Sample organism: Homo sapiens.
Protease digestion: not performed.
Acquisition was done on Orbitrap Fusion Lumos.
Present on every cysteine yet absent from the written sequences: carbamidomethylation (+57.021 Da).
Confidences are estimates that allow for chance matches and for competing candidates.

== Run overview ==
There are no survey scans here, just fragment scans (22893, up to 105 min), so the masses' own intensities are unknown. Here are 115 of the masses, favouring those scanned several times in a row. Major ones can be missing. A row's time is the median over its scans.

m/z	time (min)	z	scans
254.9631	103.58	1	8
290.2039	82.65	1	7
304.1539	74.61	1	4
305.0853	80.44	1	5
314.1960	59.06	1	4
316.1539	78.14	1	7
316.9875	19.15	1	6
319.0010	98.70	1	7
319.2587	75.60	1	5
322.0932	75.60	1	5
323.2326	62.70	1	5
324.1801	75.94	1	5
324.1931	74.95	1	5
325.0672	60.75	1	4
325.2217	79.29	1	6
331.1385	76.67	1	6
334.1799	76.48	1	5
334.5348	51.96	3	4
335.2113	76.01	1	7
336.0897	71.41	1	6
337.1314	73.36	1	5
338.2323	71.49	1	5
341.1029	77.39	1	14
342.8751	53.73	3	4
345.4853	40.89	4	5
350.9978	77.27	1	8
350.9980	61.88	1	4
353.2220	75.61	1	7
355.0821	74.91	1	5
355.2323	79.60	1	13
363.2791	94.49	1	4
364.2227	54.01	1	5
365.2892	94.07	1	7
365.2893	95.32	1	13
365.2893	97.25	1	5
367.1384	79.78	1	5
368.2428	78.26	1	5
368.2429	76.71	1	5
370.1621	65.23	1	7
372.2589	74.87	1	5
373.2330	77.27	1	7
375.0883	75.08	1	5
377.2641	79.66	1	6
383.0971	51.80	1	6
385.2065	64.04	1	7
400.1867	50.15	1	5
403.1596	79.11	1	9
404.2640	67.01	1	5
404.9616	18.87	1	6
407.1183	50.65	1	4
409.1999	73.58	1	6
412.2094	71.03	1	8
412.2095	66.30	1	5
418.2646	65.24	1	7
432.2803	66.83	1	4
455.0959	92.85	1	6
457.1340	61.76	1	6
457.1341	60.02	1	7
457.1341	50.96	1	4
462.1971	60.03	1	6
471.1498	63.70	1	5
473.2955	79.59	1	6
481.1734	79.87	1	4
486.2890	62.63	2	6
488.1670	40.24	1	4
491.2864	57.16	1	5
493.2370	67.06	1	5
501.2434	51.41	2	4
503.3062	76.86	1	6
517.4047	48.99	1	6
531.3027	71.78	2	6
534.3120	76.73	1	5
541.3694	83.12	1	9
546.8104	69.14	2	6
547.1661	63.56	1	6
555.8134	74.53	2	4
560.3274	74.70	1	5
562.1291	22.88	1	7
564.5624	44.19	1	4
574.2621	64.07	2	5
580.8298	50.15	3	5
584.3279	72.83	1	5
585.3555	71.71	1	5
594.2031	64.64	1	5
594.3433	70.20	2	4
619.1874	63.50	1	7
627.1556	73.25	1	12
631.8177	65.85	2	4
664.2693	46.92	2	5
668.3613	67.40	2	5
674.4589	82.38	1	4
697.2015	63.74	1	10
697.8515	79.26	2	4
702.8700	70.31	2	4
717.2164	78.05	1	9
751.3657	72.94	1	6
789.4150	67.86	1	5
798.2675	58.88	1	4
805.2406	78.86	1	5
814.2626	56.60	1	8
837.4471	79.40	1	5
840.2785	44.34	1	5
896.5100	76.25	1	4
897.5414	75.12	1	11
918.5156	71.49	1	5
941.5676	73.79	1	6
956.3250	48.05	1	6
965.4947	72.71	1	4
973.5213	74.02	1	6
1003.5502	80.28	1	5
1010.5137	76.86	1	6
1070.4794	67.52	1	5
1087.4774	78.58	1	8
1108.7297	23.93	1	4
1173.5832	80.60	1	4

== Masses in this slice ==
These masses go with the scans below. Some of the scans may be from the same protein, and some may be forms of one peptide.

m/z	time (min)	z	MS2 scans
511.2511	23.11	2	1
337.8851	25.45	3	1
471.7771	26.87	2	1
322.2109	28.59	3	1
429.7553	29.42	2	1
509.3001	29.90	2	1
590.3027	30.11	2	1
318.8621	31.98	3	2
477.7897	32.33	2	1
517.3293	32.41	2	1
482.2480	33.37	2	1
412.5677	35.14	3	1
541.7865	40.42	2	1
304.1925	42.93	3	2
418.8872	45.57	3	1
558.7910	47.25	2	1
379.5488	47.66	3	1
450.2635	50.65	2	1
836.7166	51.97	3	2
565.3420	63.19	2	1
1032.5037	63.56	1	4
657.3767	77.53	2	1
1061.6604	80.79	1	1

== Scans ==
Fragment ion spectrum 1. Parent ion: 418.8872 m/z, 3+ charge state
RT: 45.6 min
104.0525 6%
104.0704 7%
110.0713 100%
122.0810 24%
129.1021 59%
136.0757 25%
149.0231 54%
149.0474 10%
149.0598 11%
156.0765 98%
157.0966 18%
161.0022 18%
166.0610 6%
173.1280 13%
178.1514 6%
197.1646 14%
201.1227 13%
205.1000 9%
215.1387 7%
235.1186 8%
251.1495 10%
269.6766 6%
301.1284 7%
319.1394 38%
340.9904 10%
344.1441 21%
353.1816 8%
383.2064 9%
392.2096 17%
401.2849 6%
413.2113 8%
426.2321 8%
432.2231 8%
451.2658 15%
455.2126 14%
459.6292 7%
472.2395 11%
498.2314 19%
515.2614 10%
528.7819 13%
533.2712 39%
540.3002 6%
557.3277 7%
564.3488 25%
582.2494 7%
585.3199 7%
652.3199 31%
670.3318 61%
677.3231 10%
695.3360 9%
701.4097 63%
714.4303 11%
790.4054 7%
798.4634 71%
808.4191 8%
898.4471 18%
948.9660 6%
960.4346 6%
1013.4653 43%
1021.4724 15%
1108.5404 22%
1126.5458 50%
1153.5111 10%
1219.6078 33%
Peak labels: immonium H (110.0713), immonium Y (136.0757), y1 (156.0765), int(TL) (215.1387), int(LH) (251.1495), y2-H2O (301.1284), y2 (319.1394), int(LDD) (344.1441), b6-NH3(2+) (353.1816), y6-H2O(2+) (383.2064), y6(2+) (392.2096), precursor-NH3(3+) (413.2113), y3 (432.2231), b4-NH3 (455.2126), b4 (472.2395), y8-H2O(2+) (498.2314), y4-H2O (515.2614), y4 (533.2712), a5 (557.3277), b5 (585.3199), y5-H2O (652.3199), y5 (670.3318), y7 (898.4471), y8 (1013.4653), y9-H2O (1108.5404), y9 (1126.5458)
Match: KLDDLHTLYH [0.99]
Source protein: Golgi-associated PDZ and coiled-coil motif-containing protein (GOPC, Q9HD26)

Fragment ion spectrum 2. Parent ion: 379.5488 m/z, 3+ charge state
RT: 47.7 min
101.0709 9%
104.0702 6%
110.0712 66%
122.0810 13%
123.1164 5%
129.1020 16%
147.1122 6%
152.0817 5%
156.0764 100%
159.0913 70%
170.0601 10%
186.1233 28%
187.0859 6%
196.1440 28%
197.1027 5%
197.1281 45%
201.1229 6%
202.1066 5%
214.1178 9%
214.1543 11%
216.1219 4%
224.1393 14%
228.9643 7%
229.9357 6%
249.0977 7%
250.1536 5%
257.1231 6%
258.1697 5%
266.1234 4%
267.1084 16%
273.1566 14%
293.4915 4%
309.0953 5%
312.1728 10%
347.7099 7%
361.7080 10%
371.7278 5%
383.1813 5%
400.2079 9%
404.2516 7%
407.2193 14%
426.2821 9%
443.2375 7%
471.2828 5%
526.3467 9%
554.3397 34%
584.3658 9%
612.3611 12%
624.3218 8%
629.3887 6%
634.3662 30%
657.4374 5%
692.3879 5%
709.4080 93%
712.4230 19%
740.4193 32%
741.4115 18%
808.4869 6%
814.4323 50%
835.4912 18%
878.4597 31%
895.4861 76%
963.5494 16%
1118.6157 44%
Peak labels: a1 (101.0709), immonium H (110.0712), y1 (156.0764), immonium W (159.0913), a2 (214.1543), b2-H2O (224.1393), y2-H2O (266.1234), y2-NH3 (267.1084), b5-H2O(2+) (312.1728), b6-H2O(2+) (361.7080), int(WGR) (400.2079), int(GRVI) (426.2821), b5-NH3 (624.3218), y6-NH3 (692.3879), y6 (709.4080), a6 (712.4230), b6 (740.4193), b7-H2O (835.4912), y7-NH3 (878.4597), y7 (895.4861), b8-H2O (963.5494)
Match: QLWGRVIQH [0.99]
Source protein: 5'-3' DNA helicase ZGRF1 (ZGRF1, Q86YA3)

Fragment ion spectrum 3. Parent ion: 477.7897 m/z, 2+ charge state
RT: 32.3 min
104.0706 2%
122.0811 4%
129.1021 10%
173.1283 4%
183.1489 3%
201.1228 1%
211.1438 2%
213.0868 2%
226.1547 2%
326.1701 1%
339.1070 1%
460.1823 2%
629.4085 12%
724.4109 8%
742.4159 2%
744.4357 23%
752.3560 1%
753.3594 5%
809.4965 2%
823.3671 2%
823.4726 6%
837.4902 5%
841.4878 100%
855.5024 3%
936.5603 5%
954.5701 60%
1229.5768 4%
Peak labels: a2 (183.1489), b2 (211.1438), int(PD) (213.0868), b3 (326.1701), y6 (629.4085), y7 (744.4357), a8 (809.4965), y8-H2O (823.4726), b8 (837.4902), y8 (841.4878), precursor (954.5701)
Match: LPDGKRAVV [0.99]
Source protein: Angio-associated migratory cell protein (AAMP, Q13685)

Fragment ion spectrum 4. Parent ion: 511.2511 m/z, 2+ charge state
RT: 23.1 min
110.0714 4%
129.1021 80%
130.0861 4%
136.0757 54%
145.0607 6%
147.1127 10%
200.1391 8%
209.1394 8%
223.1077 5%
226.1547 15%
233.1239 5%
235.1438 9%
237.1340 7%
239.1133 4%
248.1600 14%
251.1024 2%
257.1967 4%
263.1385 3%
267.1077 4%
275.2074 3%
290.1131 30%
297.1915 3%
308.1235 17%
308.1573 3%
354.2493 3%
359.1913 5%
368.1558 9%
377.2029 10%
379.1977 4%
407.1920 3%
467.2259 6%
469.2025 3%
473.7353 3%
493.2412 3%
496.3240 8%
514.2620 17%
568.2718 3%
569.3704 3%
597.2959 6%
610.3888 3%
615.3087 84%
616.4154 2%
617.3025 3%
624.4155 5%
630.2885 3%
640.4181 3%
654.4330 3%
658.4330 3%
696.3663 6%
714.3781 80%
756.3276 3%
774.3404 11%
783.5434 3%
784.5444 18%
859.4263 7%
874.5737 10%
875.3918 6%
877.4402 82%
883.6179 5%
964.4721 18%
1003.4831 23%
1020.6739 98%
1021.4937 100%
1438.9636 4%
Peak labels: immonium H (110.0714), y1-H2O (129.1021), y1-NH3 (130.0861), immonium Y (136.0757), b2 (145.0607), y1 (147.1127), int(SY-CO) (223.1077), int(YV-CO) (235.1438), int(TH) (239.1133), y2 (248.1600), int(SY) (251.1024), int(YV) (263.1385), int(HE) (267.1077), b3-H2O (290.1131), b3 (308.1235), y5(2+) (308.1573), y3-H2O (359.1913), int(THE) (368.1558), y3 (377.2029), a4 (379.1977), b4 (407.1920), int(VTHE) (467.2259), int(THET) (469.2025), y8-H2O(2+) (473.7353), y4 (514.2620), y5-H2O (597.2959), y5 (615.3087), y6-H2O (696.3663), y6 (714.3781), b7-H2O (756.3276), b7 (774.3404), y7-H2O (859.4263), b8 (875.3918), y7 (877.4402), y8 (964.4721), precursor (1021.4937)
Match: GSYVTHETK [0.99]
Source protein: Dynein light chain 2, cytoplasmic (DYNLL2, Q96FJ2) (or a close relative)

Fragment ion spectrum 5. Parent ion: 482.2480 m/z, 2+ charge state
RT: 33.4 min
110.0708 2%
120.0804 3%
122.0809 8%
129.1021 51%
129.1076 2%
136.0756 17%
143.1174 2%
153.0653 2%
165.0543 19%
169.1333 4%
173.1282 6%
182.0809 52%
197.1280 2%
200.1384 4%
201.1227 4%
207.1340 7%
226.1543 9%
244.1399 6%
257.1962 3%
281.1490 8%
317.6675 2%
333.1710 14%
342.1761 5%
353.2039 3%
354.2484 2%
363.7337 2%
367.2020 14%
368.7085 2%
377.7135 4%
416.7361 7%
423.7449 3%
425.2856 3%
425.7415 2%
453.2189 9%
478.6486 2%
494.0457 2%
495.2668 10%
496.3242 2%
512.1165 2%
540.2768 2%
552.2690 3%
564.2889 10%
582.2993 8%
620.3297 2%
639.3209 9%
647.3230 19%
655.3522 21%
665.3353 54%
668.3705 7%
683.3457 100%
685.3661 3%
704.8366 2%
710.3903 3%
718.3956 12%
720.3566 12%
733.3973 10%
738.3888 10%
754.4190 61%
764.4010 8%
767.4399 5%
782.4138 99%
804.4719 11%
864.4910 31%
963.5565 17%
Peak labels: immonium Y (136.0756), int(TV-CO) (173.1282), y1 (182.0809), int(TV) (201.1227), b2 (244.1399), y2 (281.1490), b7-H2O(2+) (333.1710), b7(2+) (342.1761), b5 (495.2668), b6-H2O (564.2889), b6 (582.2993), a7 (655.3522), b7-H2O (665.3353), b7 (683.3457), y7 (720.3566), a8 (754.4190), b8-H2O (764.4010), b8 (782.4138)
Match: SRPPGSTVY [0.99]
Source protein: Sarcosine dehydrogenase, mitochondrial (SARDH, Q9UL12)

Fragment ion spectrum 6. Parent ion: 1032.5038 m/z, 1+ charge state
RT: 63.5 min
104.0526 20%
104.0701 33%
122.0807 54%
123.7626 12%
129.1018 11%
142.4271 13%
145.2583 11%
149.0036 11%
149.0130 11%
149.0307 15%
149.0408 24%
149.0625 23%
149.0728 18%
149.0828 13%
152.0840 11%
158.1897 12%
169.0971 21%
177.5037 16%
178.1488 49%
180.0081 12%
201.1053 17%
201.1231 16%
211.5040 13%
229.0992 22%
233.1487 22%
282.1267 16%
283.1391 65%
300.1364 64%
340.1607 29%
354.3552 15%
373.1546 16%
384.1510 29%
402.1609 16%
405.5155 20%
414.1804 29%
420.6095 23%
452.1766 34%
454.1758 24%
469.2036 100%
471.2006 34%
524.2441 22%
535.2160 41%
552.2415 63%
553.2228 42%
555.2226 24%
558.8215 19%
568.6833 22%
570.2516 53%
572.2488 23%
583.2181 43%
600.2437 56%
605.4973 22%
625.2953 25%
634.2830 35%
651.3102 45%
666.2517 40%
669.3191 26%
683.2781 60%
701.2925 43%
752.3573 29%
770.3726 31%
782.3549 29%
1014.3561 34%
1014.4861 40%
Peak labels: immonium M (104.0526), a2 (201.1053), b2 (229.0992), y2 (233.1487), int(PAN) (283.1391), b3 (300.1364), int(PANG) (340.1607), int(NGET) (402.1609), b4 (414.1804), b5-NH3 (454.1758), int(PANGE) (469.2036), b5 (471.2006), int(PANGET) (570.2516), a6 (572.2488), b6-NH3 (583.2181), b6 (600.2437), b7-H2O (683.2781), b7 (701.2925), b8-H2O (782.3549), precursor-H2O (1014.4861)
Match: MPANGETVTL [0.99]
Source protein: Integrator complex subunit 11 (INTS11, Q5TA45)

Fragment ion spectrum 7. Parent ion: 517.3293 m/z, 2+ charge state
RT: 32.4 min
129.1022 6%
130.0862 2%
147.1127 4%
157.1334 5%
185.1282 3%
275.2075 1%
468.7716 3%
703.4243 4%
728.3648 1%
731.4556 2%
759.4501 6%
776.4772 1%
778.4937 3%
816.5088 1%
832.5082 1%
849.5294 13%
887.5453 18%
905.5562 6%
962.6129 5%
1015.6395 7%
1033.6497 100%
Peak labels: y1-H2O (129.1022), y1-NH3 (130.0862), y1 (147.1127), a2 (157.1334), b2 (185.1282), y2 (275.2075), a7 (731.4556), b7 (759.4501), y6 (778.4937), y7-NH3 (832.5082), y7 (849.5294), b8 (887.5453), y8 (962.6129), precursor (1033.6497)
Match: ALASRFLKK [0.99]
Source protein: Eukaryotic translation initiation factor 3 subunit C-like protein (EIF3CL, B5ME19) (or a close relative)

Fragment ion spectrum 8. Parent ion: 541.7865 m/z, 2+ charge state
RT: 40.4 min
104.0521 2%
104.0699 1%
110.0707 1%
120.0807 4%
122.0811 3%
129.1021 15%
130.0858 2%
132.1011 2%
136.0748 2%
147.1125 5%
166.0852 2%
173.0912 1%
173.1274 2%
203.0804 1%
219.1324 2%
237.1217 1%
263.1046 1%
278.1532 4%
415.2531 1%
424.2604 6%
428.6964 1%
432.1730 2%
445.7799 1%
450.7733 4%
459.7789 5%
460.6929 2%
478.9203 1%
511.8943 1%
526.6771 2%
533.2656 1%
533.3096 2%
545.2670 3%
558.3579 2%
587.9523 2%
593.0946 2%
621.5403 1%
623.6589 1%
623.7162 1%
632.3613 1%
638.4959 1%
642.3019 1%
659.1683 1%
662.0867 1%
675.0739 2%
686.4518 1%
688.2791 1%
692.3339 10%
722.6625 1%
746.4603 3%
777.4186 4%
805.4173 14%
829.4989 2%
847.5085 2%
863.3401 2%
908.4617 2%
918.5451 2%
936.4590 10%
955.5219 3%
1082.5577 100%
Peak labels: immonium M (104.0521), immonium F (120.0807), y1-H2O (129.1021), y1-NH3 (130.0858), y1 (147.1125), y2 (278.1532), b5 (545.2670), b6 (692.3339), a7 (777.4186), b7 (805.4173), a8 (908.4617), b8 (936.4590), precursor (1082.5577)
Match: RTSAEFLMK [0.98]
Source protein: SHC SH2 domain-binding protein 1 (SHCBP1, Q8NEM2)

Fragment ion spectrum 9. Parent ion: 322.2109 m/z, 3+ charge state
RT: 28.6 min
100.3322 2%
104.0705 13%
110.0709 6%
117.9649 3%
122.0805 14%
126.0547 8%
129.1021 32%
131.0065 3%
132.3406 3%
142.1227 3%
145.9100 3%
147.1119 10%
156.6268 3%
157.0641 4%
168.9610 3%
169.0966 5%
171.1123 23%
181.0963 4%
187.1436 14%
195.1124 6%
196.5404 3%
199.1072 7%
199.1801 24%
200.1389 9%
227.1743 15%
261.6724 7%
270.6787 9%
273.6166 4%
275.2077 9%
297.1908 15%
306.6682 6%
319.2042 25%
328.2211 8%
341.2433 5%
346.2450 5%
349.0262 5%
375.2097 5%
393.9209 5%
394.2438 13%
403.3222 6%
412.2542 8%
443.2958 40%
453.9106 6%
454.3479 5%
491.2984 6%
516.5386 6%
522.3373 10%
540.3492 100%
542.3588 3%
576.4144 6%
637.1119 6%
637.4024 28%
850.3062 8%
Peak labels: y1-H2O (129.1021), y1 (147.1119), int(PA) (169.0966), int(TP-CO) (171.1123), int(TP-H2O) (181.0963), int(PP) (195.1124), int(TP) (199.1072), a2 (199.1801), int(AK) (200.1389), b2 (227.1743), y5(2+) (270.6787), y2 (275.2077), int(PAK) (297.1908), y6(2+) (319.2042), b3 (328.2211), y3 (346.2450), int(PPAK) (394.2438), y4 (443.2958), int(PPPAK) (491.2984), y5 (540.3492), y6 (637.4024)
Match: IITPPPAKK [0.99]
Source protein: Core histone macro-H2A.1 (MACROH2A1, O75367)

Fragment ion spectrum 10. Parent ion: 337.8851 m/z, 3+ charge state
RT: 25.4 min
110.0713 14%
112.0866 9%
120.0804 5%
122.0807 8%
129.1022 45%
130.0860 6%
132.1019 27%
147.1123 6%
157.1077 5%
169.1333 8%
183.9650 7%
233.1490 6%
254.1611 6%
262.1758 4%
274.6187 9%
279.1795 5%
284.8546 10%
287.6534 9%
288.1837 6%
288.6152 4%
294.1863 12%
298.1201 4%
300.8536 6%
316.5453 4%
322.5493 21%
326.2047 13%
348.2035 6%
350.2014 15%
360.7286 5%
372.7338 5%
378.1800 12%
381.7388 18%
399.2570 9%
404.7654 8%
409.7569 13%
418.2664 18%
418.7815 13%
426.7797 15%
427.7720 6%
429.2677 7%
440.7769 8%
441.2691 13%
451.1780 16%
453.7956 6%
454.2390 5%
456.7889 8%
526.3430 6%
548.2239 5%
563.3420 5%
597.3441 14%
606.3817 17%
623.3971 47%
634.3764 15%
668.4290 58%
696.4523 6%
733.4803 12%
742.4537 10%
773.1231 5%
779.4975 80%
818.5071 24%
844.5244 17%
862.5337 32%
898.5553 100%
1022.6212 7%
Peak labels: immonium R-NH3 (112.0866), y1 (132.1019), y2 (233.1490), b2 (254.1611), b4(2+) (262.1758), b6(2+) (326.2047), b7-NH3(2+) (381.7388), b8(2+) (440.7769), b5-NH3 (563.3420), int(PLRGAK) (623.3971), b6-NH3 (634.3764), b7 (779.4975), b8-H2O (862.5337)
Match: RPLRGAKTL [0.99]
Source protein: Ataxin-2-like protein (ATXN2L, Q8WWM7)

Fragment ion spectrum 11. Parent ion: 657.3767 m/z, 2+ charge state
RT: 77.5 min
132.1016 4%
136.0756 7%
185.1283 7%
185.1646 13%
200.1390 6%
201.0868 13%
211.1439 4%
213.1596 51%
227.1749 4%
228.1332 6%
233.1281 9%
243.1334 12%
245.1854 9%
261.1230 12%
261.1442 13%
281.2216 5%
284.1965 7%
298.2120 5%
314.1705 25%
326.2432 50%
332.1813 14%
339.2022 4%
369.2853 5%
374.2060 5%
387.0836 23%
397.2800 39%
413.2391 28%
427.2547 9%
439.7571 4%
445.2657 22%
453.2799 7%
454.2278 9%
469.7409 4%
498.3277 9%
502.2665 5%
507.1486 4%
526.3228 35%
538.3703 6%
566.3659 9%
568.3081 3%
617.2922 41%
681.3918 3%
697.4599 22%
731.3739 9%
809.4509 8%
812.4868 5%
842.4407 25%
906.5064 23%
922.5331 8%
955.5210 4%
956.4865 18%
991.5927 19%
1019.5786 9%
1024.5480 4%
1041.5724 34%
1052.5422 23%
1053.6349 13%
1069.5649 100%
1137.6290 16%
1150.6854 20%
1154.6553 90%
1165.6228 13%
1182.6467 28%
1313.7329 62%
Peak labels: y1 (132.1016), immonium Y (136.0756), y2-H2O (227.1749), a2 (233.1281), y2 (245.1854), b2 (261.1230), int(PLQ) (339.2022), b3 (374.2060), int(PKNL) (453.2799), int(PLQD) (454.2278), b8-H2O(2+) (469.7409), b4 (502.2665), int(PKNLI) (566.3659), b5 (617.2922), y6 (697.4599), y7 (812.4868), b7 (842.4407), y8-H2O (922.5331), b8 (956.4865), a9 (1041.5724), b9-NH3 (1052.5422), y9 (1053.6349), b9 (1069.5649), y10 (1150.6854), a10 (1154.6553), b10-NH3 (1165.6228), b10 (1182.6467)
Match: YPLQDPKNLIL [0.99]
Source protein: Regulator of G-protein signaling 9 (RGS9, O75916)

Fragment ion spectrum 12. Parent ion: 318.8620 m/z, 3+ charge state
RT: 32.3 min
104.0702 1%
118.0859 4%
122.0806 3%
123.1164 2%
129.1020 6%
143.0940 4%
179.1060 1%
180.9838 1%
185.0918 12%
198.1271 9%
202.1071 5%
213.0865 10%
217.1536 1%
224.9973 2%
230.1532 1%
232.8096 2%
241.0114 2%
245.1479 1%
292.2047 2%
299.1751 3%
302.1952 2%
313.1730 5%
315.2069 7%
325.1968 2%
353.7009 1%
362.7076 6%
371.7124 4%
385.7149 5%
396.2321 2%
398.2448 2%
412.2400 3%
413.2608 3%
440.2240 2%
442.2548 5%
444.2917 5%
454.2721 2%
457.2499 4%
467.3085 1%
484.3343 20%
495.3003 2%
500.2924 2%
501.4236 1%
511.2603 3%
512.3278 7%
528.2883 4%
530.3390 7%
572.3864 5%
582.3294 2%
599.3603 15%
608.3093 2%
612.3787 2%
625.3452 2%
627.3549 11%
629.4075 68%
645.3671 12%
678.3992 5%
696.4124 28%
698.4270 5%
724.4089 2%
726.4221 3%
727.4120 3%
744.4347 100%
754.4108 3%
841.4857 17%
Same neutral mass as scan 3, at another charge and at about the same time. Recurring here: that scan's y6, y7 and y8.
Peak labels: y1 (118.0859), int(PD-CO) (185.0918), int(PD) (213.0865), y2 (217.1536), y6(2+) (315.2069), y8-H2O(2+) (412.2400), int(GKRA) (413.2608), y4 (444.2917), int(DGKR) (457.2499), y5 (572.3864), y6-NH3 (612.3787), y6 (629.4075), y7-H2O (726.4221), y7-NH3 (727.4120), y7 (744.4347), y8 (841.4857)
Match: LPDGKRAVV [0.99]
Source protein: Angio-associated migratory cell protein (AAMP, Q13685)

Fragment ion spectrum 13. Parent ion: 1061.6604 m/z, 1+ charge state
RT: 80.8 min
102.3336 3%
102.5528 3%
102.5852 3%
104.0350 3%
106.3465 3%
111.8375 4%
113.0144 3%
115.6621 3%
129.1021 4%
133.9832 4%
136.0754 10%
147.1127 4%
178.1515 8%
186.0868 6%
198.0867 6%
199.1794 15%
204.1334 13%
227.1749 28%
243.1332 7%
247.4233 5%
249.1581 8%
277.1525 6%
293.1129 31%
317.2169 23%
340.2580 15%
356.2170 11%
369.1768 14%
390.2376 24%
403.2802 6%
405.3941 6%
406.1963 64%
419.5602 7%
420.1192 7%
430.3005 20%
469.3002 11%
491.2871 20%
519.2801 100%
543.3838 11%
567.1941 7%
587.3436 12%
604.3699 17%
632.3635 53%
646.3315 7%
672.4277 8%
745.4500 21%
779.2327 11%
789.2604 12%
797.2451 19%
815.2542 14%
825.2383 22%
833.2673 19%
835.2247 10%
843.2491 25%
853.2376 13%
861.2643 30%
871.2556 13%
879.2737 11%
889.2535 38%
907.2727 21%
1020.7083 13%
Peak labels: y1-H2O (129.1021), immonium Y (136.0754), y1 (147.1127), a2 (199.1794), y2 (204.1334), b2 (227.1749), y3 (317.2169), int(ILL) (340.2580), int(EIL) (356.2170), b3 (390.2376), int(LYE) (406.1963), y4 (430.3005), int(EILL) (469.3002), a4 (491.2871), b4 (519.2801), y5 (543.3838), a5 (604.3699), b5 (632.3635), y6 (672.4277), b6 (745.4500)
Match: ILYEILLGK [0.99]
Source protein: M1-specific T cell receptor beta chain (TRB, P0DSE2) (or a close relative)

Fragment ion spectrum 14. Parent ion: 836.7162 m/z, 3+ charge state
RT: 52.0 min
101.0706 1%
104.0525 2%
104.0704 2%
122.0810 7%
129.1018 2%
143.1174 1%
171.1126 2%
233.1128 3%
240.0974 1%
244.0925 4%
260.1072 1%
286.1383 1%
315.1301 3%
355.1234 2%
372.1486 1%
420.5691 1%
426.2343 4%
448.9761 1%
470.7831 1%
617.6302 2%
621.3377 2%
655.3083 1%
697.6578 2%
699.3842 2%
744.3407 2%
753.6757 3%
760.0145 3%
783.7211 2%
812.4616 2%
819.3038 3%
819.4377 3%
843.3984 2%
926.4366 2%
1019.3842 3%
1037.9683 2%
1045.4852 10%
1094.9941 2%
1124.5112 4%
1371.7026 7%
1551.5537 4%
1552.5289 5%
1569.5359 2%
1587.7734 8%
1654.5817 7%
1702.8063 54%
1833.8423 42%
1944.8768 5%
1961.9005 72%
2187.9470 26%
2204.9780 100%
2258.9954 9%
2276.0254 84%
Peak labels: immonium Q (101.0706), immonium M (104.0525), int(AV-CO) (143.1174), int(AV) (171.1126), y2 (233.1128), int(QD) (244.0925), int(MQ) (260.1072), y3-H2O (286.1383), int(QDA) (315.1301), int(QQD) (372.1486), b8(2+) (470.7831), b6 (699.3842), b7 (812.4616), b15-NH3(2+) (843.3984), b18(2+) (1045.4852), b12 (1371.7026), y14-NH3 (1551.5537), b14 (1587.7734), b15 (1702.8063), b16 (1833.8423), b17-NH3 (1944.8768), b17 (1961.9005), b19-NH3 (2187.9470), b19 (2204.9780), b20-NH3 (2258.9954), b20 (2276.0254)
Match: (ac)-SDRKAVIKNADMSEDMQQDAVD [0.98]
Source protein: Dynein light chain 2, cytoplasmic (DYNLL2, Q96FJ2)

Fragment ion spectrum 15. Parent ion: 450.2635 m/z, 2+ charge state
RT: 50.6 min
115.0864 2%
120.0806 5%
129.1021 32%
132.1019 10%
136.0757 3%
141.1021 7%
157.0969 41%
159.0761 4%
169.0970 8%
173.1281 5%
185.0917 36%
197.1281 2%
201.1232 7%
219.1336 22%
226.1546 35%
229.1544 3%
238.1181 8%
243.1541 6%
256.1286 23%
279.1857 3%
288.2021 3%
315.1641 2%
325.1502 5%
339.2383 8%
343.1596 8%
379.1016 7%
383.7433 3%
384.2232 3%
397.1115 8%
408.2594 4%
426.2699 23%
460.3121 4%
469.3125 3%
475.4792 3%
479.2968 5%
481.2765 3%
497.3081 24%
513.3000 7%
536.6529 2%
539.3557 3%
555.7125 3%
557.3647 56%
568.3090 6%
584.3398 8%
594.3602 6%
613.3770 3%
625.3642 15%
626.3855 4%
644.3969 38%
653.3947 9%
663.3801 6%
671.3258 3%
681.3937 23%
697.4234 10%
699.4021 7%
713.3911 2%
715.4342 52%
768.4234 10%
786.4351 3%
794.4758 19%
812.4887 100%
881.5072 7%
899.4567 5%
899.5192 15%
Peak labels: y1 (132.1019), int(PA-CO) (141.1021), a2 (157.0969), int(AS) (159.0761), int(PA) (169.0970), b2 (185.0917), y2-H2O (201.1232), y2 (219.1336), int(PK) (226.1546), b3-H2O (238.1181), b3 (256.1286), y5(2+) (279.1857), a4 (315.1641), b4-H2O (325.1502), int(PKI) (339.2383), b4 (343.1596), int(ASPK) (384.2232), int(SPKI) (426.2699), y4 (460.3121), int(PASPK) (481.2765), y5-H2O (539.3557), y5 (557.3647), b6 (568.3090), int(PASPKI) (594.3602), y6-H2O (626.3855), y6 (644.3969), a7 (653.3947), b7-H2O (663.3801), b7 (681.3937), y7-H2O (697.4234), y7 (715.4342), b8 (768.4234), y8-H2O (794.4758), y8 (812.4887), precursor (899.5192)
Match: SPASPKISL [0.99]
Source protein: Ataxin-2-like protein (ATXN2L, Q8WWM7)

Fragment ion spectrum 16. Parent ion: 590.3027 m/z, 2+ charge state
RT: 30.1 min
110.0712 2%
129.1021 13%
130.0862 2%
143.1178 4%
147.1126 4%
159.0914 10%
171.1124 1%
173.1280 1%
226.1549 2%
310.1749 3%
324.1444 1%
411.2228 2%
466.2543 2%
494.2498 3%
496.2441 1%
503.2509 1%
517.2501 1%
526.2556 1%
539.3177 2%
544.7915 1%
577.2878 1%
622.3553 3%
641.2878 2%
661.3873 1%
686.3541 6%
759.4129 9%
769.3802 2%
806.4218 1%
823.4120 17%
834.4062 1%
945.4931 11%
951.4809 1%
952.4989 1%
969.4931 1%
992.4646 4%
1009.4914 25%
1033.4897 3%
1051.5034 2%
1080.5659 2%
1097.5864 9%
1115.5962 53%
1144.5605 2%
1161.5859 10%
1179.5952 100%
Peak labels: immonium H (110.0712), y1-H2O (129.1021), y1-NH3 (130.0862), a2 (143.1178), y1 (147.1126), immonium W (159.0914), b2 (171.1124), y2 (310.1749), y3 (411.2228), a4 (466.2543), b4 (494.2498), y7-H2O(2+) (496.2441), b8(2+) (517.2501), y4 (539.3177), b5-CH4SO (577.2878), y5-CH4SO (622.3553), b5 (641.2878), y5 (686.3541), y6-CH4SO (759.4129), b6 (769.3802), y6 (823.4120), y7-CH4SO (945.4931), b8-CH4SO (969.4931), y7-NH3 (992.4646), y7 (1009.4914), b8 (1033.4897), precursor (1179.5952)
Match: GLWHM(ox)KTYK [0.99]
Source protein: Malignant T-cell-amplified sequence 1 (MCTS1, Q9ULC4) (or a close relative)

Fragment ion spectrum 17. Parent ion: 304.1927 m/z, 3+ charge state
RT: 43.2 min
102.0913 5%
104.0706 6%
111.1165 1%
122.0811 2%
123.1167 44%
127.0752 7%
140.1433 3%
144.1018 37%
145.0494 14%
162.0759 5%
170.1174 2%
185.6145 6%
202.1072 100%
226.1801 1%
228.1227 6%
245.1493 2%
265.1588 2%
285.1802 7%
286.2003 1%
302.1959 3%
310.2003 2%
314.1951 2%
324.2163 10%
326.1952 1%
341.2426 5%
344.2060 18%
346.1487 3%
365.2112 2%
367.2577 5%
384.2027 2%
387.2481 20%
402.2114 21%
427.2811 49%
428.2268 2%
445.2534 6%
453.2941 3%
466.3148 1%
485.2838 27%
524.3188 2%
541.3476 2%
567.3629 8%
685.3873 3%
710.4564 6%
Peak labels: -
Match: no confident match

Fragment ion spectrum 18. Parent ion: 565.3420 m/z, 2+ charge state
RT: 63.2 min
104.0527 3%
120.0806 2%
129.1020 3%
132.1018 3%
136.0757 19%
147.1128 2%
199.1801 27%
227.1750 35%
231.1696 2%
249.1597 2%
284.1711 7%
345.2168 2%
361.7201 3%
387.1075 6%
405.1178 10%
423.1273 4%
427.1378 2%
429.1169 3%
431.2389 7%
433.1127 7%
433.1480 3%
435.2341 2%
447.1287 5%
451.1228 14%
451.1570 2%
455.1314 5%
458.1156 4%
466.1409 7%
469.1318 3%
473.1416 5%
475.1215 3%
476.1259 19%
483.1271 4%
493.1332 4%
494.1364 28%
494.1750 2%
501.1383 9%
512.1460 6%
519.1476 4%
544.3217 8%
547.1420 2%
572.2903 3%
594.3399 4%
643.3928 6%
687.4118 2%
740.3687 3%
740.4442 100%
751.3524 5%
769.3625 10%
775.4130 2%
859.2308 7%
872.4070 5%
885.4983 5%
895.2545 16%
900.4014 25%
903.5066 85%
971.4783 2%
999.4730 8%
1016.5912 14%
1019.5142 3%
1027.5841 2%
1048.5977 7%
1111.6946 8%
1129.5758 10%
Peak labels: immonium F (120.0806), y1-H2O (129.1020), immonium Y (136.0757), y1 (147.1128), a2 (199.1801), b2 (227.1750), y2 (284.1711), y3 (431.2389), y4 (544.3217), int(PVIFH) (594.3399), y5 (643.3928), y6 (740.4442), y7 (903.5066), y8 (1016.5912)
Match: ILYPVIFHK [0.99]
Source protein: snRNA-activating protein complex subunit 3 (SNAPC3, Q92966)

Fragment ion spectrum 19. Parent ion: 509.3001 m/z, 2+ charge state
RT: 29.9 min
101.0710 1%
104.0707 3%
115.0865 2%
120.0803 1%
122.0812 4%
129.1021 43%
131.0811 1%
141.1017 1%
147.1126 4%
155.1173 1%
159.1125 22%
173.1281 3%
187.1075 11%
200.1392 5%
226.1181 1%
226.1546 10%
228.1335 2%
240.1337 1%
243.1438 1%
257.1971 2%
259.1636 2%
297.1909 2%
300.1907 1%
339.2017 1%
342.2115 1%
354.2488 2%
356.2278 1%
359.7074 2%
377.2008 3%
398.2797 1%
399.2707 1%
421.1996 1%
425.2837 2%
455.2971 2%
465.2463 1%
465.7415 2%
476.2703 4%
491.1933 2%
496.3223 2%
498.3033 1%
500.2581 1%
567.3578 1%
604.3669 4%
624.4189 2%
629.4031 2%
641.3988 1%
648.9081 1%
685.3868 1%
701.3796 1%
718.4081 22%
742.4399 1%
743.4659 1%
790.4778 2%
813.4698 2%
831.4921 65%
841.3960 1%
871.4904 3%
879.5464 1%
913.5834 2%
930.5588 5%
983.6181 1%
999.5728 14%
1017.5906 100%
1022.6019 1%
Peak labels: y1-H2O (129.1021), y1 (147.1126), a2 (159.1125), b2 (187.1075), b3 (300.1907), int(NKV) (342.2115), int(INK) (356.2278), y6(2+) (359.7074), y3 (377.2008), int(VINK) (455.2971), y4 (476.2703), y5 (604.3669), b6 (641.3988), y6-NH3 (701.3796), y6 (718.4081), b7 (742.4399), y7 (831.4921), b8 (871.4904), y8 (930.5588), precursor (1017.5906)
Match: SVINKVTEK [0.99]
Source protein: Serine/threonine-protein kinase RIO1 (RIOK1, Q9BRS2)

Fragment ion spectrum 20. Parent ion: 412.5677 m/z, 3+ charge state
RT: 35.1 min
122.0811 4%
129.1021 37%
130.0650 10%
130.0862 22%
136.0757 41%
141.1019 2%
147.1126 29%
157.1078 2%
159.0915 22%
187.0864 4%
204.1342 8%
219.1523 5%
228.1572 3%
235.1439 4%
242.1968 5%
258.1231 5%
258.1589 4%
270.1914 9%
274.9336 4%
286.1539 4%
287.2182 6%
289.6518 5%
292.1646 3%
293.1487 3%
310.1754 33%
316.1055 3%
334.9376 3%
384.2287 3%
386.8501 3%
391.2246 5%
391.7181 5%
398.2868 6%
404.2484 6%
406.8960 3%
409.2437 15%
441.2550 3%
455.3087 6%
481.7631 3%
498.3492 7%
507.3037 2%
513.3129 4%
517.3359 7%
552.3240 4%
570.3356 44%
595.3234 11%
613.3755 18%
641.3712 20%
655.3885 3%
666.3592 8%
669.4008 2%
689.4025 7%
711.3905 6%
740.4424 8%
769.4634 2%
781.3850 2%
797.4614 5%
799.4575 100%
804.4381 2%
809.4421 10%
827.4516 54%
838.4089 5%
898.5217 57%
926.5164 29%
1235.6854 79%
Peak labels: y1-H2O (129.1021), y1-NH3 (130.0862), immonium Y (136.0757), y1 (147.1126), immonium W (159.0915), b4-H2O(2+) (219.1523), b4(2+) (228.1572), a2 (242.1968), int(AW) (258.1231), int(WV-CO) (258.1589), b2 (270.1914), int(WV) (286.1539), y4-NH3(2+) (289.6518), y2-H2O (292.1646), y2-NH3 (293.1487), y2 (310.1754), b3 (398.2868), precursor-NH3(3+) (406.8960), y3 (409.2437), b4 (455.3087), b5-H2O (552.3240), b5 (570.3356), y4 (595.3234), a6 (613.3755), b6 (641.3712), y5 (666.3592), y6 (781.3850), a7 (799.4575), b7-H2O (809.4421), b7 (827.4516), y7 (838.4089), a8 (898.5217), b8 (926.5164), precursor (1235.6854)
Match: RLKGDAWVYK [0.99]
Source protein: Maternal embryonic leucine zipper kinase (MELK, Q14680)

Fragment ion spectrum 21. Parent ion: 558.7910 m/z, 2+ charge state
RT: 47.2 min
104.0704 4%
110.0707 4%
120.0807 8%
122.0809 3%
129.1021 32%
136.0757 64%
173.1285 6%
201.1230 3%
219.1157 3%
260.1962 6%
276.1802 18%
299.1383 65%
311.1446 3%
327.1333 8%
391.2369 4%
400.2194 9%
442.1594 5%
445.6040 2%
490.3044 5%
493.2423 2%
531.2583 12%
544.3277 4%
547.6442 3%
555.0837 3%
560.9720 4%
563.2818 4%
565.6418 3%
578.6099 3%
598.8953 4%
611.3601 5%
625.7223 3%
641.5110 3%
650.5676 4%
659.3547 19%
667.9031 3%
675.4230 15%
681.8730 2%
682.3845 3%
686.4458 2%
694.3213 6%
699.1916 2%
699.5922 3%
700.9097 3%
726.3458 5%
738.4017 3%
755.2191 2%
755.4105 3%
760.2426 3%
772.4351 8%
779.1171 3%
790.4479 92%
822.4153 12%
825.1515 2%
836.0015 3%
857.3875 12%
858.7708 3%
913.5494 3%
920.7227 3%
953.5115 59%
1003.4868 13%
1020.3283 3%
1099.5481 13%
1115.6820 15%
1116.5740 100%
Peak labels: immonium Y (136.0757), y2 (260.1962), a2 (299.1383), b2 (327.1333), y3 (391.2369), int(DGKV) (400.2194), b3 (442.1594), y4 (490.3044), b8(2+) (493.2423), y6 (675.4230), b6 (726.3458), y7-H2O (772.4351), y7 (790.4479), b7 (857.3875), y8 (953.5115), precursor (1116.5740)
Match: YYDGKVMKL [0.99]
Source protein: DNA topoisomerase 1 (TOP1, P11387)

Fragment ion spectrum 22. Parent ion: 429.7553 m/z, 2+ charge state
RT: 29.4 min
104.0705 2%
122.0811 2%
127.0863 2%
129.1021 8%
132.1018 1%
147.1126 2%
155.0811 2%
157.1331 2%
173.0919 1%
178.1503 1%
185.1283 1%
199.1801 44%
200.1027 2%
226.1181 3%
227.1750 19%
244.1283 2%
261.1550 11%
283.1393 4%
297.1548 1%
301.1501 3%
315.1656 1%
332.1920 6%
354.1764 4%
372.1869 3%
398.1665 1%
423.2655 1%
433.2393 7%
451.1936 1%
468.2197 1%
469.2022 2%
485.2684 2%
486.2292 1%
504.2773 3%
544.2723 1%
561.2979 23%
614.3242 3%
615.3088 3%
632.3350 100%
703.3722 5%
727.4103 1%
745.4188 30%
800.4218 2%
Peak labels: y1-H2O (129.1021), y1 (147.1126), int(AT-H2O) (155.0811), int(LA-CO) (157.1331), int(AT) (173.0919), int(LA) (185.1283), a2 (199.1801), int(AGA) (200.1027), b2 (227.1750), y2-NH3 (244.1283), y2 (261.1550), int(AGAT) (301.1501), y3-NH3 (315.1656), y3 (332.1920), y4 (433.2393), y5 (504.2773), y6-NH3 (544.2723), y6 (561.2979), y7-H2O (614.3242), y7-NH3 (615.3088), y7 (632.3350), y8-H2O (727.4103), y8 (745.4188)
Match: ILAGATANK [0.99]
Source protein: Probable thioesterase PNKD (PNKD, Q8N490)

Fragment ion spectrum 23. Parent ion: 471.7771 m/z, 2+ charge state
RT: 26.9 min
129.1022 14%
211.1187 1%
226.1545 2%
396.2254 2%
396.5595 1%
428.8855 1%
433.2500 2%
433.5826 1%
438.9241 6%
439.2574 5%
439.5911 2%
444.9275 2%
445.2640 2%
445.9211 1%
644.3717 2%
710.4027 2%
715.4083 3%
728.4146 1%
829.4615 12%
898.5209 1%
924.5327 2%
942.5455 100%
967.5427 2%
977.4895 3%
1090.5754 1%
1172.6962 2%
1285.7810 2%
Peak labels: b2-NH3 (211.1187), y6 (644.3717), b7 (710.4027), y7 (715.4083), precursor (942.5455)
Match: ARAPGTRTL [0.90]
Source protein: Metaxin-1 (MTX1, Q13505)

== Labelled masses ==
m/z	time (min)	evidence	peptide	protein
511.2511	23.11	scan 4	GSYVTHETK	DYNLL2 (or a close relative)
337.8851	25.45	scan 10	RPLRGAKTL	ATXN2L
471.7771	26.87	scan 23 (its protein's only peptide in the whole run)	ARAPGTRTL	MTX1 (rests on one peptide)
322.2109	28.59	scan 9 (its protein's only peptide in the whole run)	IITPPPAKK	MACROH2A1 (rests on one peptide)
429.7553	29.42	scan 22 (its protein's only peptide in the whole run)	ILAGATANK	PNKD (rests on one peptide)
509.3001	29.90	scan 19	SVINKVTEK	RIOK1
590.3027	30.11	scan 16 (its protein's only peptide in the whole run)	GLWHM(ox)KTYK	MCTS1 (or a close relative) (rests on one peptide)
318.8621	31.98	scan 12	LPDGKRAVV	AAMP
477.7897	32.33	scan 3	LPDGKRAVV	AAMP
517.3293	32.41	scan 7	ALASRFLKK	EIF3CL (or a close relative)
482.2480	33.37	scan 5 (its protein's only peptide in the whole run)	SRPPGSTVY	SARDH (rests on one peptide)
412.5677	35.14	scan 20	RLKGDAWVYK	MELK
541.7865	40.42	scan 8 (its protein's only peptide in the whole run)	RTSAEFLMK	SHCBP1 (rests on one peptide)
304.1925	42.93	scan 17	not assigned	-
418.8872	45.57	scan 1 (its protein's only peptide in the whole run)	KLDDLHTLYH	GOPC (rests on one peptide)
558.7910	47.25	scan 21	YYDGKVMKL	TOP1
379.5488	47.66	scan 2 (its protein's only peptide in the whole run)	QLWGRVIQH	ZGRF1 (rests on one peptide)
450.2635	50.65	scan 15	SPASPKISL	ATXN2L
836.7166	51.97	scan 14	(ac)-SDRKAVIKNADMSEDMQQDAVD	DYNLL2
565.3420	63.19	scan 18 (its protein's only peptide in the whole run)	ILYPVIFHK	SNAPC3 (rests on one peptide)
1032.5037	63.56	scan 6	MPANGETVTL	INTS11
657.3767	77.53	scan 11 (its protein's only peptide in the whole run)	YPLQDPKNLIL	RGS9 (rests on one peptide)
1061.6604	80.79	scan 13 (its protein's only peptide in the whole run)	ILYEILLGK	TRB (or a close relative) (rests on one peptide)

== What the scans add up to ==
- Scans 4 and 14: 2 peptides of Dynein light chain 2, cytoplasmic (DYNLL2, Q96FJ2). These scans cover residues 2-23 and 63-71 of its 89 residues. 1 of the peptides could also come from a close relative.
- Scans 10 and 15: 2 peptides of Ataxin-2-like protein (ATXN2L, Q8WWM7). These scans cover residues 414-422 and 493-501 of its 1075 residues.